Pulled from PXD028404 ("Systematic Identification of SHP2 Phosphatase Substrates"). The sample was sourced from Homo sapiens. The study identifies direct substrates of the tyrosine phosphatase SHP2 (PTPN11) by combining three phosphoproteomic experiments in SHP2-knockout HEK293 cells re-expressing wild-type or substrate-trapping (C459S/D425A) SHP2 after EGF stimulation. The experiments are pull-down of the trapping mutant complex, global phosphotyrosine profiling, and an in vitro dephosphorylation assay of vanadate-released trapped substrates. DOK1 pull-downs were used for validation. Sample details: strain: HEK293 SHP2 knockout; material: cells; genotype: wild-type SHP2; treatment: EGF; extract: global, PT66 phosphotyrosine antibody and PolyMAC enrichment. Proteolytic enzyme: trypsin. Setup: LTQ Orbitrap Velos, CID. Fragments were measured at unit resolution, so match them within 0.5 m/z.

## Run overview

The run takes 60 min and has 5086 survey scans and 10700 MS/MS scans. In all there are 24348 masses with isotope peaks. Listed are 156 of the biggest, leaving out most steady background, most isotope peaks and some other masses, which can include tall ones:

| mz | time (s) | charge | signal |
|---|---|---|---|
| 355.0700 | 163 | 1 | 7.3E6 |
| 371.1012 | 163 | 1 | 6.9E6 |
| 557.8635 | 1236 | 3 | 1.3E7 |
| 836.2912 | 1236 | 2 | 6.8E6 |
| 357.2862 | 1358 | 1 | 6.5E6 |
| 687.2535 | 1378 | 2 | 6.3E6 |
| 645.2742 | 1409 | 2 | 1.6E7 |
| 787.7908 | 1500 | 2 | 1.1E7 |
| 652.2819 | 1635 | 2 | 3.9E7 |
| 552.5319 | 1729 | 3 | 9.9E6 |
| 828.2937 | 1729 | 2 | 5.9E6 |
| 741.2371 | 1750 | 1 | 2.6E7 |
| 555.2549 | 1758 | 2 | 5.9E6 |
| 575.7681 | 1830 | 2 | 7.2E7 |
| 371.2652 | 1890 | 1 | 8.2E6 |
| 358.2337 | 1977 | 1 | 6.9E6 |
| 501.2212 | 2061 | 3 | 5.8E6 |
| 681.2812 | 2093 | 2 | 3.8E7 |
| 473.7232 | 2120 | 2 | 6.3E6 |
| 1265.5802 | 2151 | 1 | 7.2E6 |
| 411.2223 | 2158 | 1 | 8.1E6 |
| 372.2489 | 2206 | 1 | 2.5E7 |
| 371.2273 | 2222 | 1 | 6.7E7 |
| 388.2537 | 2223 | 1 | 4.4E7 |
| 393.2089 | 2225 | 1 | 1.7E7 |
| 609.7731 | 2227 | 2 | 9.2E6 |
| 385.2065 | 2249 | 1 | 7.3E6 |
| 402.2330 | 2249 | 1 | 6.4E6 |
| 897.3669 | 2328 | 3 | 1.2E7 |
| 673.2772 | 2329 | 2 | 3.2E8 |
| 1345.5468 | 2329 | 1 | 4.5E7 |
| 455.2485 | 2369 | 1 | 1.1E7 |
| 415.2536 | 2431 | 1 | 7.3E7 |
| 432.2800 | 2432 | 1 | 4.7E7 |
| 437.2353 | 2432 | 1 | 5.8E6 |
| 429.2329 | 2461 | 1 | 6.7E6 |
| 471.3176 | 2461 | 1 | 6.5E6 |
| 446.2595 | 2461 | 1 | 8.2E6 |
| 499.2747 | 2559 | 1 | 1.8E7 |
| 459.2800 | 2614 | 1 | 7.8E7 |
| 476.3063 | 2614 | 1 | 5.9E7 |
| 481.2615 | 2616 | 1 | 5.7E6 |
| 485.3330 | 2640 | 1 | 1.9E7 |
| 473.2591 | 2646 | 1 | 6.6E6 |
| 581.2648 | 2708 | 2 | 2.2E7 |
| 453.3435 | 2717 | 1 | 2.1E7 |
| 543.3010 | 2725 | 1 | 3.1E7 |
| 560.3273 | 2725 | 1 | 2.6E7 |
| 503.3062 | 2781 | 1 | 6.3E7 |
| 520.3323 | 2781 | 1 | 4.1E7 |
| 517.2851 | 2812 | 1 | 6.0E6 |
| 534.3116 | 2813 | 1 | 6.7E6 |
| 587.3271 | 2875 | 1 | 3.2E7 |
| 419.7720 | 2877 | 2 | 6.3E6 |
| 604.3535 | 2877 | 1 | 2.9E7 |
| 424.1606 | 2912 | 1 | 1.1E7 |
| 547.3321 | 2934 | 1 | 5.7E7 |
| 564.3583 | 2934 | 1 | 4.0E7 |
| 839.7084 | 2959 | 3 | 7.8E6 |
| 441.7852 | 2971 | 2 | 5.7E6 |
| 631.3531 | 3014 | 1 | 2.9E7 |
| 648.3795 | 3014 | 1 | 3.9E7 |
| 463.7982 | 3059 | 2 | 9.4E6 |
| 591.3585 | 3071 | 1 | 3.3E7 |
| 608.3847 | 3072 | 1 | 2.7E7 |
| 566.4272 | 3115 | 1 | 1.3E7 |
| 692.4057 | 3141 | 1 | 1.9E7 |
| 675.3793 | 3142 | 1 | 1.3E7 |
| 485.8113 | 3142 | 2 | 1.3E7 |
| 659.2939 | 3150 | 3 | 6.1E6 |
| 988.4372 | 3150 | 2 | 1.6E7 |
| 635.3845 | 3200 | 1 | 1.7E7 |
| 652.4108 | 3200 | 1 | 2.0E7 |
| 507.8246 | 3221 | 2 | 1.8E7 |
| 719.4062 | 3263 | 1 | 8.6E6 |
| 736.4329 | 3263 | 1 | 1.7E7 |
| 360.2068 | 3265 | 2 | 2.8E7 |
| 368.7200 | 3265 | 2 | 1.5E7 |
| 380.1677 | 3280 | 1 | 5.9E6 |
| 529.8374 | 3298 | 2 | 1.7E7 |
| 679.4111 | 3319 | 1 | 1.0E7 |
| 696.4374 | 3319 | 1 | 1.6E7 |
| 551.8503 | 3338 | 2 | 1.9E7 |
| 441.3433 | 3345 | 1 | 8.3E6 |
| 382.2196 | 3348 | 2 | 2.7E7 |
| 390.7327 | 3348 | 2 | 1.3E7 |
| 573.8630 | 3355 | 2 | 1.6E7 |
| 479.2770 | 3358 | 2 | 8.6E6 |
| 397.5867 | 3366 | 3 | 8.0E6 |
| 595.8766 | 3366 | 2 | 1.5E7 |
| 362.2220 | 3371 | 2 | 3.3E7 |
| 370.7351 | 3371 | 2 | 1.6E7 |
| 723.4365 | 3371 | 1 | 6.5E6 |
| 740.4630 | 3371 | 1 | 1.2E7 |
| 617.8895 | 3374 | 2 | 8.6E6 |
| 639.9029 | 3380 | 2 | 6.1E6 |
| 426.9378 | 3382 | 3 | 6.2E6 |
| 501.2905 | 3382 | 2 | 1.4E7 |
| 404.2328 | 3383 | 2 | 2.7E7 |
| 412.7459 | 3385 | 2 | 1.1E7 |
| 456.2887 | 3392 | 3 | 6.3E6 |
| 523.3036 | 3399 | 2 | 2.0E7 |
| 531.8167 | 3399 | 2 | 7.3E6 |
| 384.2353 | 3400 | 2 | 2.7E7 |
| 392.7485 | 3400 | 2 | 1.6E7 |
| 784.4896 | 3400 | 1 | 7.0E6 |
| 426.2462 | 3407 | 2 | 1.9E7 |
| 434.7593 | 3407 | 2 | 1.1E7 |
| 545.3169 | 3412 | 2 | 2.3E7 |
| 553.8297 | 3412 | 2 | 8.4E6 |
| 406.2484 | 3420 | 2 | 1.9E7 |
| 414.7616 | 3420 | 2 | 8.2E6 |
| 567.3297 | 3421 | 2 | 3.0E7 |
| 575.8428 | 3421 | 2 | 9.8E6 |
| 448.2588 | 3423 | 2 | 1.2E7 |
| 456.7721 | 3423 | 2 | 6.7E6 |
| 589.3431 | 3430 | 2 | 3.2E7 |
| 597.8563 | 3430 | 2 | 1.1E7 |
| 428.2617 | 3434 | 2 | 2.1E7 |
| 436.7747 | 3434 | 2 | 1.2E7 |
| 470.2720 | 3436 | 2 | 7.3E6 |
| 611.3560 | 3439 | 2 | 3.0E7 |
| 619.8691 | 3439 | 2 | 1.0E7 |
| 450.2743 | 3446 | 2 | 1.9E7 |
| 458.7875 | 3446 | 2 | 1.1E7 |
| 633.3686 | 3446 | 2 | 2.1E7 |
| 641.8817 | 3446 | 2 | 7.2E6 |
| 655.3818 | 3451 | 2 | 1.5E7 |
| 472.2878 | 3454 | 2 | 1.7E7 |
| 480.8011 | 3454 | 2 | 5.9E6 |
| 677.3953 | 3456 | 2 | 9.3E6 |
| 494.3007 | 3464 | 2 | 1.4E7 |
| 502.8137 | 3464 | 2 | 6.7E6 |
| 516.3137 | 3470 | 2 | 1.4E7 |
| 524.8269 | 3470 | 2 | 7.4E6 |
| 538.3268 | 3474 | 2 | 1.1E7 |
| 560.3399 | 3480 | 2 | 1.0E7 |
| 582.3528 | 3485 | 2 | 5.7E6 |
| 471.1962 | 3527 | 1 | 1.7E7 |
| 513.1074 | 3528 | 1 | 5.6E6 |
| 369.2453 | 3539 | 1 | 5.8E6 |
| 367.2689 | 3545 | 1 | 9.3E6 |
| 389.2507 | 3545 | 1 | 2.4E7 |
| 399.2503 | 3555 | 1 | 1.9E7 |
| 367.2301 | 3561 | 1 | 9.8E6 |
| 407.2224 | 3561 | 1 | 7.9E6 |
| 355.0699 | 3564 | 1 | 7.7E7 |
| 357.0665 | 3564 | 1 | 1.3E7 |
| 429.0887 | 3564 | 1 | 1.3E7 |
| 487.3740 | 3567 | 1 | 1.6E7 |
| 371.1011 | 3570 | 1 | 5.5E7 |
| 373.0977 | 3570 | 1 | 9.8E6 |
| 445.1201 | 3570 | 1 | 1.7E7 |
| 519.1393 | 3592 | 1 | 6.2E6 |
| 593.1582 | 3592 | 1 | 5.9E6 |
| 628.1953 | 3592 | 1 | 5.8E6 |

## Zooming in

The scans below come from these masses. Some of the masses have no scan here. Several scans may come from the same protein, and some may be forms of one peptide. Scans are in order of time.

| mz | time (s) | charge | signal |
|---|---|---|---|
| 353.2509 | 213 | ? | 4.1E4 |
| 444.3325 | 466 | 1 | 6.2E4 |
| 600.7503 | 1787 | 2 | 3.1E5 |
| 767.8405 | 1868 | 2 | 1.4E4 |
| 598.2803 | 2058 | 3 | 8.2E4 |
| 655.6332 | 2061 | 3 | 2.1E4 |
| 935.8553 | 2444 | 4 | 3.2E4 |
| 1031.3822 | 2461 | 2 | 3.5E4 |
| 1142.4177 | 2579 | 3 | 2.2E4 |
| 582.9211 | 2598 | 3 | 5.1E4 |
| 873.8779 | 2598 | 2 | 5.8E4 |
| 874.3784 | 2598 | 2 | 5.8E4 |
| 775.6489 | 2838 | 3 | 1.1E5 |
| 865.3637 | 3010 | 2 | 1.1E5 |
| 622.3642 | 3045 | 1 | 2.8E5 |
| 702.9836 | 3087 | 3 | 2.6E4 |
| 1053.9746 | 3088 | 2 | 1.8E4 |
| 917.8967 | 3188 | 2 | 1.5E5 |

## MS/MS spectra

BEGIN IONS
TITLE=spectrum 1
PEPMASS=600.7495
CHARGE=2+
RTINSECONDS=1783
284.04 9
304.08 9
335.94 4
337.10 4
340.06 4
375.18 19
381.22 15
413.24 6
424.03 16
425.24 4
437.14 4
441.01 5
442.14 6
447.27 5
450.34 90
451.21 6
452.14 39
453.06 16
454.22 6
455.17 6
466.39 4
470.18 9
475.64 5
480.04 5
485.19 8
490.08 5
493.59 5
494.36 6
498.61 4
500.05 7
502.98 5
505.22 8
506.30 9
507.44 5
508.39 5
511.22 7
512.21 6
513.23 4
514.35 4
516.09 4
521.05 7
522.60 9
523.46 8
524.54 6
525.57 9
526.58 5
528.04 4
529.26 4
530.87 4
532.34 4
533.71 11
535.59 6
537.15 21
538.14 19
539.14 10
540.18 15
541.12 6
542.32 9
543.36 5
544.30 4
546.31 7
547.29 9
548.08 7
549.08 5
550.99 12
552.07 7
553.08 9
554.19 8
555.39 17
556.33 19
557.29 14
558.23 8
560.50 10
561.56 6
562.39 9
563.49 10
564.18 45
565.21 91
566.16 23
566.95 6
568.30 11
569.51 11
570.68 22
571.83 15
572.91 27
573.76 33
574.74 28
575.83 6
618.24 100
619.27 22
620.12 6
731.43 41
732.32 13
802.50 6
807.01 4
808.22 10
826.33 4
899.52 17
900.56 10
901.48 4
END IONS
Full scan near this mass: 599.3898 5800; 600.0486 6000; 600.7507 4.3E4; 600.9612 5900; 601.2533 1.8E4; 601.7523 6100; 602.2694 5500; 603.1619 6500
Rank 1: EGDPAIY[Phospho]AER, probability 99%
From: Testin (TES, Q9UGI8)
Identified fragments: 284.04 (b3-H2O), 304.08 (y2), 375.18 (y3), 381.22 (b4-H2O), 450.34 (y7++), 452.14 (b5-H2O), 453.06 (b5-H2O isotope), 470.18 (b5), 565.21 (b6-H2O), 566.16 (b6-H2O isotope), 618.24 (y4), 619.27 (y4 isotope), 731.43 (y5), 732.32 (y5 isotope), 802.50 (y6), 826.33 (b7), 899.52 (y7), 900.56 (y7 isotope)

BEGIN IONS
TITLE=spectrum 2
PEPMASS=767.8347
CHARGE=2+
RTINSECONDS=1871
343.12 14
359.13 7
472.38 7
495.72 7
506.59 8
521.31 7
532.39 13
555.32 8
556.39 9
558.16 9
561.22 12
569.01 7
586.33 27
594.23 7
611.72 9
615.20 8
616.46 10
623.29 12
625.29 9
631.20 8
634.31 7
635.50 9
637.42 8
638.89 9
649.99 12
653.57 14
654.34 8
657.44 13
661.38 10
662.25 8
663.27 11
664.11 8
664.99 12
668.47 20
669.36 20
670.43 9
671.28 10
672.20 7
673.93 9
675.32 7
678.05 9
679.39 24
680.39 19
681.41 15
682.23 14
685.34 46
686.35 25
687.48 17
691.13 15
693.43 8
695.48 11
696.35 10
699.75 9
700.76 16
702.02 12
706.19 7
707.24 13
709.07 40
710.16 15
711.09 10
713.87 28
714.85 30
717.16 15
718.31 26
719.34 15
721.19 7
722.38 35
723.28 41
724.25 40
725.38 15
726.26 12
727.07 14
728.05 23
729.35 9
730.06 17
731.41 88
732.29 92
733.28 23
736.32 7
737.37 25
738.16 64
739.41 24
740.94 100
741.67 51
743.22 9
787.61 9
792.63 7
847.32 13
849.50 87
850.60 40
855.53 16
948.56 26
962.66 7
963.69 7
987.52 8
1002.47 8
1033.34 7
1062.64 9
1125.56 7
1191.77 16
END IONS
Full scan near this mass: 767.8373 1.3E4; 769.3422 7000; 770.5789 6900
Rank 1: none found

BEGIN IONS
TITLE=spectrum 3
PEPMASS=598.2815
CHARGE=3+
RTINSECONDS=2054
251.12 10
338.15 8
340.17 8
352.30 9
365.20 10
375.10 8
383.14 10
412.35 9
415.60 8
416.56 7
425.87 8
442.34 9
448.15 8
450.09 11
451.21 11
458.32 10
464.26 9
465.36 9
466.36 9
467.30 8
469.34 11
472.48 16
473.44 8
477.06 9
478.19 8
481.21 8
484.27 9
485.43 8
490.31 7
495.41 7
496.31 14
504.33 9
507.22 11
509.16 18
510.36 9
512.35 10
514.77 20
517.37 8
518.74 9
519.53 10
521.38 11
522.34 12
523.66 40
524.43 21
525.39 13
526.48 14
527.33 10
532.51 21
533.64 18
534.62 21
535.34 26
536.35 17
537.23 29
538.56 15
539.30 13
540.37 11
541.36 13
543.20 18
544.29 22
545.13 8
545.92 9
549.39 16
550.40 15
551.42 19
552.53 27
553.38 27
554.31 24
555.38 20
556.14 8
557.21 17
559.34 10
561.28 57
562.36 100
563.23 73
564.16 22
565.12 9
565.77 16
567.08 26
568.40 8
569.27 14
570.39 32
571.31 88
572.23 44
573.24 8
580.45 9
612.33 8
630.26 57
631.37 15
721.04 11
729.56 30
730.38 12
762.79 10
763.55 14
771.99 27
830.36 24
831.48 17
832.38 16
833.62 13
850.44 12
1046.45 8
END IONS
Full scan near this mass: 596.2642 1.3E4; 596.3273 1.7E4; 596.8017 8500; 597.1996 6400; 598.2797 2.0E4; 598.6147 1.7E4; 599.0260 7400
Rank 1: HLSPY[Phospho]ATLTVGDSSHK, probability 90%; or HLS[Phospho]PYATLTVGDSSHK, probability 10%
The fragments leave the site open.
From: Extended synaptotagmin-1 (ESYT1, Q9BSJ8)
Identified fragments for the leading candidate: 251.12 (b2), 338.15 (b3), 375.10 (b6++), 415.60 (y8++), 425.87 (b7++), 458.32 (y4), 472.48 (y9++), 523.66 (b9-H2O++), 630.26 (y6), 631.37 (y6 isotope), 771.99 (y14++), 830.36 (y8), 850.44 (b7)

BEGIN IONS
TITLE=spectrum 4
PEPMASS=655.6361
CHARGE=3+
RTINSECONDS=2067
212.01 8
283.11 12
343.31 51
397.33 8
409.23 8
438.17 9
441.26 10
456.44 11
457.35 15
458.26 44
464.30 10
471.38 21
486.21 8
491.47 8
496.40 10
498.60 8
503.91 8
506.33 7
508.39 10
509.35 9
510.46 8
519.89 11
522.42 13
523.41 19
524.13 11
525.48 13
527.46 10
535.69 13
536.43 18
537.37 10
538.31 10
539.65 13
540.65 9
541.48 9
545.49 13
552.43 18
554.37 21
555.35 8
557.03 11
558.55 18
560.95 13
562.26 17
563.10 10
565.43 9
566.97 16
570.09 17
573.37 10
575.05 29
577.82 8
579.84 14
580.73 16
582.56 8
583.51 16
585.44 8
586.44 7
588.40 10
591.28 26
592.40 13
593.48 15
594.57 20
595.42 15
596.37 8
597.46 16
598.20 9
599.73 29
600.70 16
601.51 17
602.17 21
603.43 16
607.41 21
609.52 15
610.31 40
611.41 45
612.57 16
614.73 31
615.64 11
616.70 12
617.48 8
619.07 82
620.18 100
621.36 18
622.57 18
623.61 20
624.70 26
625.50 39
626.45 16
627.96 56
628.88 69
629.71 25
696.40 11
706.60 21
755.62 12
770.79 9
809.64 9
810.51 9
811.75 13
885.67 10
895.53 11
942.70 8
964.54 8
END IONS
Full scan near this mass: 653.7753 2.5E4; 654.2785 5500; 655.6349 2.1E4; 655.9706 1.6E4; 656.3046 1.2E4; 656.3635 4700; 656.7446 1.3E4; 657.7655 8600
Rank 1: GPEAAGAAAAQQGGY[Phospho]EIPAR, probability 99%
From: Kinesin light chain 3 (KLC3, Q6P597)
Identified fragments: 343.31 (y3), 456.44 (y4), 554.37 (b7), 555.35 (b7 isotope), 585.44 (y5), 607.41 (b8-H2O), 625.50 (b8), 626.45 (b8 isotope), 696.40 (b9), 706.60 (y13++), 755.62 (b16++), 895.53 (b11), 942.70 (y8)

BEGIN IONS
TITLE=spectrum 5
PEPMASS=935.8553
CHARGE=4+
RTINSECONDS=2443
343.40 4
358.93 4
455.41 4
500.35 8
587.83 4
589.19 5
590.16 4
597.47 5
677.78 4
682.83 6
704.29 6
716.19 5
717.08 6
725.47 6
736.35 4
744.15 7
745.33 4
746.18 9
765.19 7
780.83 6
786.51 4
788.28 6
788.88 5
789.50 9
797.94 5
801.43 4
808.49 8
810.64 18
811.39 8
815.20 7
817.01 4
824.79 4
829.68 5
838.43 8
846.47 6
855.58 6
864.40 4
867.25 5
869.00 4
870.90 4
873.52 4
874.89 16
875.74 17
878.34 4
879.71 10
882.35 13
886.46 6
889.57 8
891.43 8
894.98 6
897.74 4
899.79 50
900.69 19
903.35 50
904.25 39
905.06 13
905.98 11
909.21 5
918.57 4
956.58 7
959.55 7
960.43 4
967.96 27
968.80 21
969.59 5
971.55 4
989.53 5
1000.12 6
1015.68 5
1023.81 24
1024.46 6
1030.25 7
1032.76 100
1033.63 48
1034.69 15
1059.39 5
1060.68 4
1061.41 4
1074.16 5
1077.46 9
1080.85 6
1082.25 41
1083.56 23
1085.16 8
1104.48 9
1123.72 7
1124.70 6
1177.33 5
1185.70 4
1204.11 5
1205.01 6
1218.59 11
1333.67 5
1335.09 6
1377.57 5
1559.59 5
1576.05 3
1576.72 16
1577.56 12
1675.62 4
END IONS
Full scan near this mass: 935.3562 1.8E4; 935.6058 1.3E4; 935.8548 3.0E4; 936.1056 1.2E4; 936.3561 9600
Rank 1: EEIQDEEDDDDY[Phospho]VEEGEEEEEEEEGGLRGEK with an M+2 precursor, probability 98%
From: Acidic leucine-rich nuclear phosphoprotein 32 family member E (ANP32E, Q9BTT0)
Identified fragments: 500.35 (b4), 746.18 (y13++), 810.64 (y14++), 874.89 (y15++), 879.71 (y22+++), 903.35 (y16++), 967.96 (y17++), 1023.81 (y18-H2O++ or y18-NH3++), 1032.76 (y18++), 1082.25 (y19++), 1218.59 (b10), 1576.72 (b12), 1577.56 (b12 isotope), 1675.62 (b13)

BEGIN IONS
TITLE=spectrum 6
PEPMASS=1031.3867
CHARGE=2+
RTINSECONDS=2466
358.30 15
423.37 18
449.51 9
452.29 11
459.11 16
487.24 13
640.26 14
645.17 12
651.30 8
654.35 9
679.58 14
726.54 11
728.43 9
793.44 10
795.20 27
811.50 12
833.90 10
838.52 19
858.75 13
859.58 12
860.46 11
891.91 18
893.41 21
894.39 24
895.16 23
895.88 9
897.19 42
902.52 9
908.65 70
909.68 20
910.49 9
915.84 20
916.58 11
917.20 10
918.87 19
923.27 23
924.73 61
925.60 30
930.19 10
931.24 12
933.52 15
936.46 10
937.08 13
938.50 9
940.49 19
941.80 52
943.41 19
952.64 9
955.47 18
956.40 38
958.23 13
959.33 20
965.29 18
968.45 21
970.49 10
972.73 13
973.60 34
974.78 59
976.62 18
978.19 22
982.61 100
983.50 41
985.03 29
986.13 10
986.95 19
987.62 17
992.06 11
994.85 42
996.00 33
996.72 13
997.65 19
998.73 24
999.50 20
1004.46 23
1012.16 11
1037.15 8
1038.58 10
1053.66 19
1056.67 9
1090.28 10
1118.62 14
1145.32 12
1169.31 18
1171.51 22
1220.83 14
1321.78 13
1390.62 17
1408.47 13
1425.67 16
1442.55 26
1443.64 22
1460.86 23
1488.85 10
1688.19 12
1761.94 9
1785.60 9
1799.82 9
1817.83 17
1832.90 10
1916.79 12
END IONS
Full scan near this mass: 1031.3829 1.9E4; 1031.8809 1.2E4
Rank 1: DNQES[Phospho]SDAELS[Phospho]SSEYIK, probability 50%; or DNQESS[Phospho]DAELS[Phospho]SSEYIK, probability 20%; or DNQES[Phospho]SDAELSS[Phospho]SEYIK, probability 10%; or DNQES[Phospho]SDAELSSS[Phospho]EYIK, probability 10%
The fragments leave the site open.
From: Chromosome alignment-maintaining phosphoprotein 1 (CHAMP1, Q96JM3)
Identified fragments for the leading candidate: 358.30 (b3), 423.37 (y3), 459.11 (a4), 487.24 (b4), 654.35 (b5), 726.54 (y6), 893.41 (y7), 908.65 (y8-H3PO4), 909.68 (y8-H3PO4 isotope), 924.73 (y16-H3PO4++), 958.23 (b9-H3PO4), 982.61 (precursor-H3PO4++), 1169.31 (b10), 1390.62 (y12-H2O), 1408.47 (y12), 1785.60 (b15-NH3)

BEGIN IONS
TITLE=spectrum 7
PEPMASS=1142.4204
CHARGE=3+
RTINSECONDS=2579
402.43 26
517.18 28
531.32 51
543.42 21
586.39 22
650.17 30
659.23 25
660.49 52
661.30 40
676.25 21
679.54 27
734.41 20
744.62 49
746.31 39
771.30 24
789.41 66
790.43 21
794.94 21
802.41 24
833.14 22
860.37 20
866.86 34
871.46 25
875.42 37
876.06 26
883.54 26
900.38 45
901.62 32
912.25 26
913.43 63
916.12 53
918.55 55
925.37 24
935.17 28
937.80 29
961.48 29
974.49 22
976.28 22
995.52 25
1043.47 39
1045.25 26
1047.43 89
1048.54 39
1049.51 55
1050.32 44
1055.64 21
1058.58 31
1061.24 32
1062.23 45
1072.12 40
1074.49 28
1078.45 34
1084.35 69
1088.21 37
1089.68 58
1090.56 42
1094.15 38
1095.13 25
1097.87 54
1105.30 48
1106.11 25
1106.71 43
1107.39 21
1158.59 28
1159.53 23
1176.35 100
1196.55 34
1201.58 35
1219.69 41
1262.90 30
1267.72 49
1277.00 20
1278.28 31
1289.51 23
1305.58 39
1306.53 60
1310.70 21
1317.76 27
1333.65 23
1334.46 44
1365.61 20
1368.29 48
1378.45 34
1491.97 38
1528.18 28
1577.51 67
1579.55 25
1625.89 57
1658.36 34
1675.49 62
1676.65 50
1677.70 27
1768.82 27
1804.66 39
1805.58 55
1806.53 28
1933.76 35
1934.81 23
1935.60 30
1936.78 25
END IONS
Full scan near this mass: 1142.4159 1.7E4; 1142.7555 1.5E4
Rank 1: EEIQDEEDDDDY[Phospho]VEEGEEEEEEEEGGLR with an M+1 precursor, probability 95%
From: Acidic leucine-rich nuclear phosphoprotein 32 family member E (ANP32E, Q9BTT0)
Identified fragments: 402.43 (y4), 531.32 (y5), 660.49 (y6), 771.30 (y7-H2O), 789.41 (y7), 790.43 (y7 isotope), 875.42 (y15++), 918.55 (y8), 925.37 (y16++), 1047.43 (y9), 1048.54 (y9 isotope), 1158.59 (y10-H2O), 1159.53 (y10-H2O isotope), 1176.35 (y10), 1305.58 (y11), 1333.65 (b11), 1625.89 (b27++), 1675.49 (b13), 1676.65 (b13 isotope), 1804.66 (b14), 1933.76 (b15), 1934.81 (b15 isotope)

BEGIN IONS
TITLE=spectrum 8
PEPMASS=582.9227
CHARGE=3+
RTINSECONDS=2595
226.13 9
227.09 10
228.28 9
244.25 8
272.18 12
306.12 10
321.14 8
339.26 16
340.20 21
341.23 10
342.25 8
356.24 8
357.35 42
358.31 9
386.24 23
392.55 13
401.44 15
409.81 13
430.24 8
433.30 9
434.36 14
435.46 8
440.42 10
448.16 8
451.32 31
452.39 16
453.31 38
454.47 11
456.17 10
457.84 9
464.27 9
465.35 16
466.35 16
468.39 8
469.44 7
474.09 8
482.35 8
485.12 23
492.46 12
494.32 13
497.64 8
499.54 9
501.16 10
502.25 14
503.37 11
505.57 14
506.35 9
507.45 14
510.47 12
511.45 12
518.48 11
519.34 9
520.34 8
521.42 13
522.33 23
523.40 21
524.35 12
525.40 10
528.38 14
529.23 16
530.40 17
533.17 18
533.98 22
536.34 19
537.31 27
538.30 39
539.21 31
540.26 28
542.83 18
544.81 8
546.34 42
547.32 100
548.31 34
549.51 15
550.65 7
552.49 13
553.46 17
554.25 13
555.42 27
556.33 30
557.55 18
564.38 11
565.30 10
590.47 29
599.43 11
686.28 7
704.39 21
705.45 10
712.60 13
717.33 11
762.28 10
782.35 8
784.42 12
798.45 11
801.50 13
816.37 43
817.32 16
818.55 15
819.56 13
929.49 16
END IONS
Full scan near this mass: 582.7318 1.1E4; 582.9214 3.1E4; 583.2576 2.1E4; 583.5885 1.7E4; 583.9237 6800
Rank 1: QETDY[Phospho]VLNNGFNPR, probability 98%
From: 1-phosphatidylinositol 4,5-bisphosphate phosphodiesterase delta-3 (PLCD3, Q8N3E9)
Identified fragments: 272.18 (y2), 386.24 (y3), 409.81 (y7++), 465.35 (b7++), 474.09 (b4), 522.33 (b8++), 533.17 (y4), 590.47 (y5), 704.39 (y6), 705.45 (y6 isotope), 717.33 (b5), 816.37 (b6), 817.32 (b6 isotope), 929.49 (b7)

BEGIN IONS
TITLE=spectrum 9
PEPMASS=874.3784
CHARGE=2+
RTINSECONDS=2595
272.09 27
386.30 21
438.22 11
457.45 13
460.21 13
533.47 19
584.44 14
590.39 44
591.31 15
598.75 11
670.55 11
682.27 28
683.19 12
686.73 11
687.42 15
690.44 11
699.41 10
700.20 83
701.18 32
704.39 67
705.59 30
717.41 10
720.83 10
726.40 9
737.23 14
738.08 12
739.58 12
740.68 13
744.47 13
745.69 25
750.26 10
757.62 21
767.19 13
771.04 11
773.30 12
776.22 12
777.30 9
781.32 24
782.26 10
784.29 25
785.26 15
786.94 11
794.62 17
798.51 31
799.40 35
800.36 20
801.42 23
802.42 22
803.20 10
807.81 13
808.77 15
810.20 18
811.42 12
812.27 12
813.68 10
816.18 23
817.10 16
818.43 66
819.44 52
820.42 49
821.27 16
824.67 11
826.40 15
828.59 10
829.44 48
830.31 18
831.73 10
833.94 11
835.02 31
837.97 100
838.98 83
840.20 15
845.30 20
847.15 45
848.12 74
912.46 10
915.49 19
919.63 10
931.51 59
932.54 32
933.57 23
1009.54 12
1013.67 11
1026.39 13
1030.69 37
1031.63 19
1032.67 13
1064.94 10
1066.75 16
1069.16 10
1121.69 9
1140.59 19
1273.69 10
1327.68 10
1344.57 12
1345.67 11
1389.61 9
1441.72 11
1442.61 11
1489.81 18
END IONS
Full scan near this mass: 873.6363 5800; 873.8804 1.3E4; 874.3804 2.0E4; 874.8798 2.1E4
Rank 1: QETDY[Phospho]VLNNGFNPR with an M+1 precursor, probability 90%; or QET[Phospho]DYVLNNGFNPR with an M+1 precursor, probability 5%
The fragments leave the site open.
From: 1-phosphatidylinositol 4,5-bisphosphate phosphodiesterase delta-3 (PLCD3, Q8N3E9)
Identified fragments for the leading candidate: 272.09 (y2), 386.30 (y3), 533.47 (y4), 590.39 (y5), 591.31 (y5 isotope), 700.20 (b5-NH3), 701.18 (b5-NH3 isotope), 704.39 (y6), 717.41 (b5), 799.40 (b6-NH3), 800.36 (b6-NH3 isotope), 816.18 (b6), 818.43 (y7), 912.46 (b7-NH3), 931.51 (y8), 932.54 (y8 isotope), 1026.39 (b8-NH3), 1030.69 (y9), 1031.63 (y9 isotope), 1273.69 (y10), 1344.57 (b11-NH3), 1345.67 (b11-NH3 isotope), 1489.81 (y12)

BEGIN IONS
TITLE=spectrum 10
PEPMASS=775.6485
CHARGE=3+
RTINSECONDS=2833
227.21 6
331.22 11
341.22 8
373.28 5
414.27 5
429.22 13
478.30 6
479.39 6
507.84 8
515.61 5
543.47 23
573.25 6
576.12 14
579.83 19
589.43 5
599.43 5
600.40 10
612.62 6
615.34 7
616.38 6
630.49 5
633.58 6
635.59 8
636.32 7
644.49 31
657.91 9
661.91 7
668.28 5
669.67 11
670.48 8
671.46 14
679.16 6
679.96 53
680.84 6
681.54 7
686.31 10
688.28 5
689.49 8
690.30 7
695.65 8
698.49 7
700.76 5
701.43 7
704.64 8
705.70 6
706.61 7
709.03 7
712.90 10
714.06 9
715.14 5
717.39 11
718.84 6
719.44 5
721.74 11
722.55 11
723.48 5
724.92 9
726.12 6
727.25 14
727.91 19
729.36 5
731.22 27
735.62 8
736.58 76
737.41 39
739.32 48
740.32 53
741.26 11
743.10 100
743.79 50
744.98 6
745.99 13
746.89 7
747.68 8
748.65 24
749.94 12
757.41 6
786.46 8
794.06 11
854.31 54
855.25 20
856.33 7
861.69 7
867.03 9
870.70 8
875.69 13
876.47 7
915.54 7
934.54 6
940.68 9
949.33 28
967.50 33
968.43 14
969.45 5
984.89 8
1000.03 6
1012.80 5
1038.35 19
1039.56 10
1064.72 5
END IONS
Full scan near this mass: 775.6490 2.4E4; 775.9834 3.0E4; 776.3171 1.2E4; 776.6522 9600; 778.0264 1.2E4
Rank 1: GRAEGEWEDQEALDY[Phospho]FSDK, probability 70%; or GRAEGEWEDQEALDYFS[Phospho]DK, probability 30%
The fragments leave the site open.
From: Bcl-2-associated transcription factor 1 (BCLAF1, Q9NYF8)
Identified fragments for the leading candidate: 331.22 (y3-H2O), 414.27 (b4), 478.30 (y4-H2O), 579.83 (b10++), 600.40 (b6), 644.49 (b11++), 679.96 (b12++), 736.58 (b13++), 739.32 (y5), 786.46 (b7), 794.06 (b14++), 854.31 (y6), 855.25 (y6 isotope), 949.33 (y7-H2O), 967.50 (y7), 968.43 (y7 isotope), 1038.35 (y8)

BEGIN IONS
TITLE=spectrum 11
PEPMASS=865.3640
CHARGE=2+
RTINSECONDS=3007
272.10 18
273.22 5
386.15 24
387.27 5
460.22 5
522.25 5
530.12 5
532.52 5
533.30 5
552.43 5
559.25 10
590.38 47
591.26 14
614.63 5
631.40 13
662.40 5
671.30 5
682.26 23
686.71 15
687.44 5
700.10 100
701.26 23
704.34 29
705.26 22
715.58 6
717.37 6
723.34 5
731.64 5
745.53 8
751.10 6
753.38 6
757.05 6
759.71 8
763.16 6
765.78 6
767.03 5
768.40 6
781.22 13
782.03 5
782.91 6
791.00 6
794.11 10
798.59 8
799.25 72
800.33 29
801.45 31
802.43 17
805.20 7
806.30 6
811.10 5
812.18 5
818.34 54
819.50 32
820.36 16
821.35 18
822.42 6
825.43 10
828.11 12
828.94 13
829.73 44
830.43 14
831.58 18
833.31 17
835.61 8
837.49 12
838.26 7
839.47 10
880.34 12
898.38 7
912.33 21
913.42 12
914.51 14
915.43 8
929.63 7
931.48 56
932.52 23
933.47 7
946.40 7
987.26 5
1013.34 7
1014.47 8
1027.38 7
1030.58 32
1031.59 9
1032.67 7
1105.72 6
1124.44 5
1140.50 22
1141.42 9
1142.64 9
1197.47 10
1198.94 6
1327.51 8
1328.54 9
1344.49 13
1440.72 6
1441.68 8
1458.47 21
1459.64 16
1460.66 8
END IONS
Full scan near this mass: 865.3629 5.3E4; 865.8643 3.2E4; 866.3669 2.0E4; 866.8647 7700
Against scan 8, this peptide measures about 17.03 Da lighter. The peaks in common include that scan's y2, y3, y4, y5 and y6. Shifted by that mass: that scan's b5 to 700.10, b6 to 799.25, b7 to 912.33.
Rank 1: [Gln->pyro-Glu]-QETDY[Phospho]VLNNGFNPR, probability 98%
From: 1-phosphatidylinositol 4,5-bisphosphate phosphodiesterase delta-3 (PLCD3, Q8N3E9)
Identified fragments: 272.10 (y2), 386.15 (y3), 387.27 (y3 isotope), 533.30 (y4), 590.38 (y5), 591.26 (y5 isotope), 682.26 (b5-H2O), 700.10 (b5), 701.26 (b5 isotope), 704.34 (y6), 781.22 (b6-H2O), 782.03 (b6-H2O isotope), 799.25 (b6), 800.33 (b6 isotope), 818.34 (y7), 819.50 (y7 isotope), 912.33 (b7), 913.42 (b7 isotope), 931.48 (y8), 932.52 (y8 isotope), 1030.58 (y9), 1031.59 (y9 isotope), 1140.50 (b9), 1141.42 (b9 isotope), 1197.47 (b10), 1327.51 (b11-NH3), 1344.49 (b11), 1458.47 (b12), 1459.64 (b12 isotope)

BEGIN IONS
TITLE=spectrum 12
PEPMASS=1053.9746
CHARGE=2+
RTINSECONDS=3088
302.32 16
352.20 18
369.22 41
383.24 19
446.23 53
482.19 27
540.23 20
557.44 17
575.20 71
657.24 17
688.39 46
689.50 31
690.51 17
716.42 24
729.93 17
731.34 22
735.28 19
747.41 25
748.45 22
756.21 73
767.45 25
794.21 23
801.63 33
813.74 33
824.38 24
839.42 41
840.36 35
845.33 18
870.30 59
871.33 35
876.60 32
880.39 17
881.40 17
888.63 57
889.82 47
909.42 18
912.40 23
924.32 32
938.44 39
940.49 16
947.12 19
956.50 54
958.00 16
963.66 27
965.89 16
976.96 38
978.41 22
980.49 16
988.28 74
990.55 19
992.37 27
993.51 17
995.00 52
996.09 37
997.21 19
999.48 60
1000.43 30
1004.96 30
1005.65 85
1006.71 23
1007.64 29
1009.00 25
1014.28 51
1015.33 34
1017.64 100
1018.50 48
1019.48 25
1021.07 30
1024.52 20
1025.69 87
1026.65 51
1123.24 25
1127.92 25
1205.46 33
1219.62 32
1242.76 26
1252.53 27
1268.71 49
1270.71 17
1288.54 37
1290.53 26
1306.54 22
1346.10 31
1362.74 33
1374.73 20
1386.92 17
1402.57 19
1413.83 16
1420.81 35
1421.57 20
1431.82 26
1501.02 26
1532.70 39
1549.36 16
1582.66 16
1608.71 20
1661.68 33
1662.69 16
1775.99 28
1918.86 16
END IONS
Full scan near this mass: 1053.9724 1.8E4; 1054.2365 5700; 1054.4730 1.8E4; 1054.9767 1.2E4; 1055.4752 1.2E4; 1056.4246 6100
Rank 1: [Gln->pyro-Glu]-QEQIDNQY[Phospho]HSLLELGEK, probability 99%
From: Isoform 3 of Spectrin alpha chain, non-erythrocytic 1 (SPTAN1, Q13813-3)
Identified fragments: 352.20 (b3-NH3), 369.22 (b3), 446.23 (y4), 482.19 (b4), 557.44 (y5-H2O), 575.20 (y5), 688.39 (y6), 756.21 (y12++), 801.63 (y7), 813.74 (y13++), 839.42 (b7), 870.30 (y14++), 888.63 (y8), 1007.64 (y9-H2O), 1025.69 (y9), 1026.65 (y9 isotope), 1219.62 (b9), 1268.71 (y10), 1288.54 (b10-H2O), 1306.54 (b10), 1402.57 (b11-NH3), 1532.70 (b12), 1608.71 (y13-NH3), 1661.68 (b13), 1662.69 (b13 isotope)

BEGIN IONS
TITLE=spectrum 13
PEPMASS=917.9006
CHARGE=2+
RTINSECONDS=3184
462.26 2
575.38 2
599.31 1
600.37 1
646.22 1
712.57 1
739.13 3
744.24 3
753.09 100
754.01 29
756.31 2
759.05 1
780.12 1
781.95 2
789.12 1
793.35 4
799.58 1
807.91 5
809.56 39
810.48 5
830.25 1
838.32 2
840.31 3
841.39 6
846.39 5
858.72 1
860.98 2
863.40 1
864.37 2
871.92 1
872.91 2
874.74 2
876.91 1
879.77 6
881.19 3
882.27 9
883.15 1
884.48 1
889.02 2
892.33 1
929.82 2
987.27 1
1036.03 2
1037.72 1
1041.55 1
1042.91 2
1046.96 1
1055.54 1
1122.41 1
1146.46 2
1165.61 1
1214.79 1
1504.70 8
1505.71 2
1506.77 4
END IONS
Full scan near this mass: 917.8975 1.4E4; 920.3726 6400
Rank 1: unknown

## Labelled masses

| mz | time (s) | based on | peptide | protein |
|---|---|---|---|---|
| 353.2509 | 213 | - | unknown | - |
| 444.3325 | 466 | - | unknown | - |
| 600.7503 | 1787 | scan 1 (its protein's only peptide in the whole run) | EGDPAIY[Phospho]AER | TES (rests on one peptide) |
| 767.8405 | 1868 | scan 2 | unknown | - |
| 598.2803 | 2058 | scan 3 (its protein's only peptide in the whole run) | HLSPY[Phospho]ATLTVGDSSHK (site uncertain) | ESYT1 (rests on one peptide) |
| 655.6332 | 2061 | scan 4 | GPEAAGAAAAQQGGY[Phospho]EIPAR | KLC3 |
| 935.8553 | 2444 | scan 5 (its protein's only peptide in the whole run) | EEIQDEEDDDDY[Phospho]VEEGEEEEEEEEGGLRGEK with an M+2 precursor | ANP32E (rests on one peptide) |
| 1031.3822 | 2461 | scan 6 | DNQES[Phospho]SDAELS[Phospho]SSEYIK (site uncertain) | CHAMP1 |
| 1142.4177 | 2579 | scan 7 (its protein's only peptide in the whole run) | EEIQDEEDDDDY[Phospho]VEEGEEEEEEEEGGLR with an M+1 precursor | ANP32E (rests on one peptide) |
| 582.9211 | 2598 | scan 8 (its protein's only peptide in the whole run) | QETDY[Phospho]VLNNGFNPR | PLCD3 (rests on one peptide) |
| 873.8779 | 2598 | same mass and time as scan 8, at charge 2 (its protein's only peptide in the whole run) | QETDY[Phospho]VLNNGFNPR | PLCD3 (rests on one peptide) |
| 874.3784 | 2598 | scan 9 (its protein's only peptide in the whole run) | QETDY[Phospho]VLNNGFNPR with an M+1 precursor (site uncertain) | PLCD3 (rests on one peptide) |
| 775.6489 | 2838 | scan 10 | GRAEGEWEDQEALDY[Phospho]FSDK (site uncertain) | BCLAF1 |
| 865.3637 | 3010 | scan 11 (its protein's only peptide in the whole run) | [Gln->pyro-Glu]-QETDY[Phospho]VLNNGFNPR | PLCD3 (rests on one peptide) |
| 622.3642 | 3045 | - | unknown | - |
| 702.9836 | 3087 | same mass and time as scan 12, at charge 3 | [Gln->pyro-Glu]-QEQIDNQY[Phospho]HSLLELGEK | SPTAN1 |
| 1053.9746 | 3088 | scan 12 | [Gln->pyro-Glu]-QEQIDNQY[Phospho]HSLLELGEK | SPTAN1 |
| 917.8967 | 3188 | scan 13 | unknown | - |

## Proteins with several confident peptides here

- Scans 5 and 7: 2 peptides of Acidic leucine-rich nuclear phosphoprotein 32 family member E (ANP32E, Q9BTT0). These scans cover residues 224-254 of its 268 residues.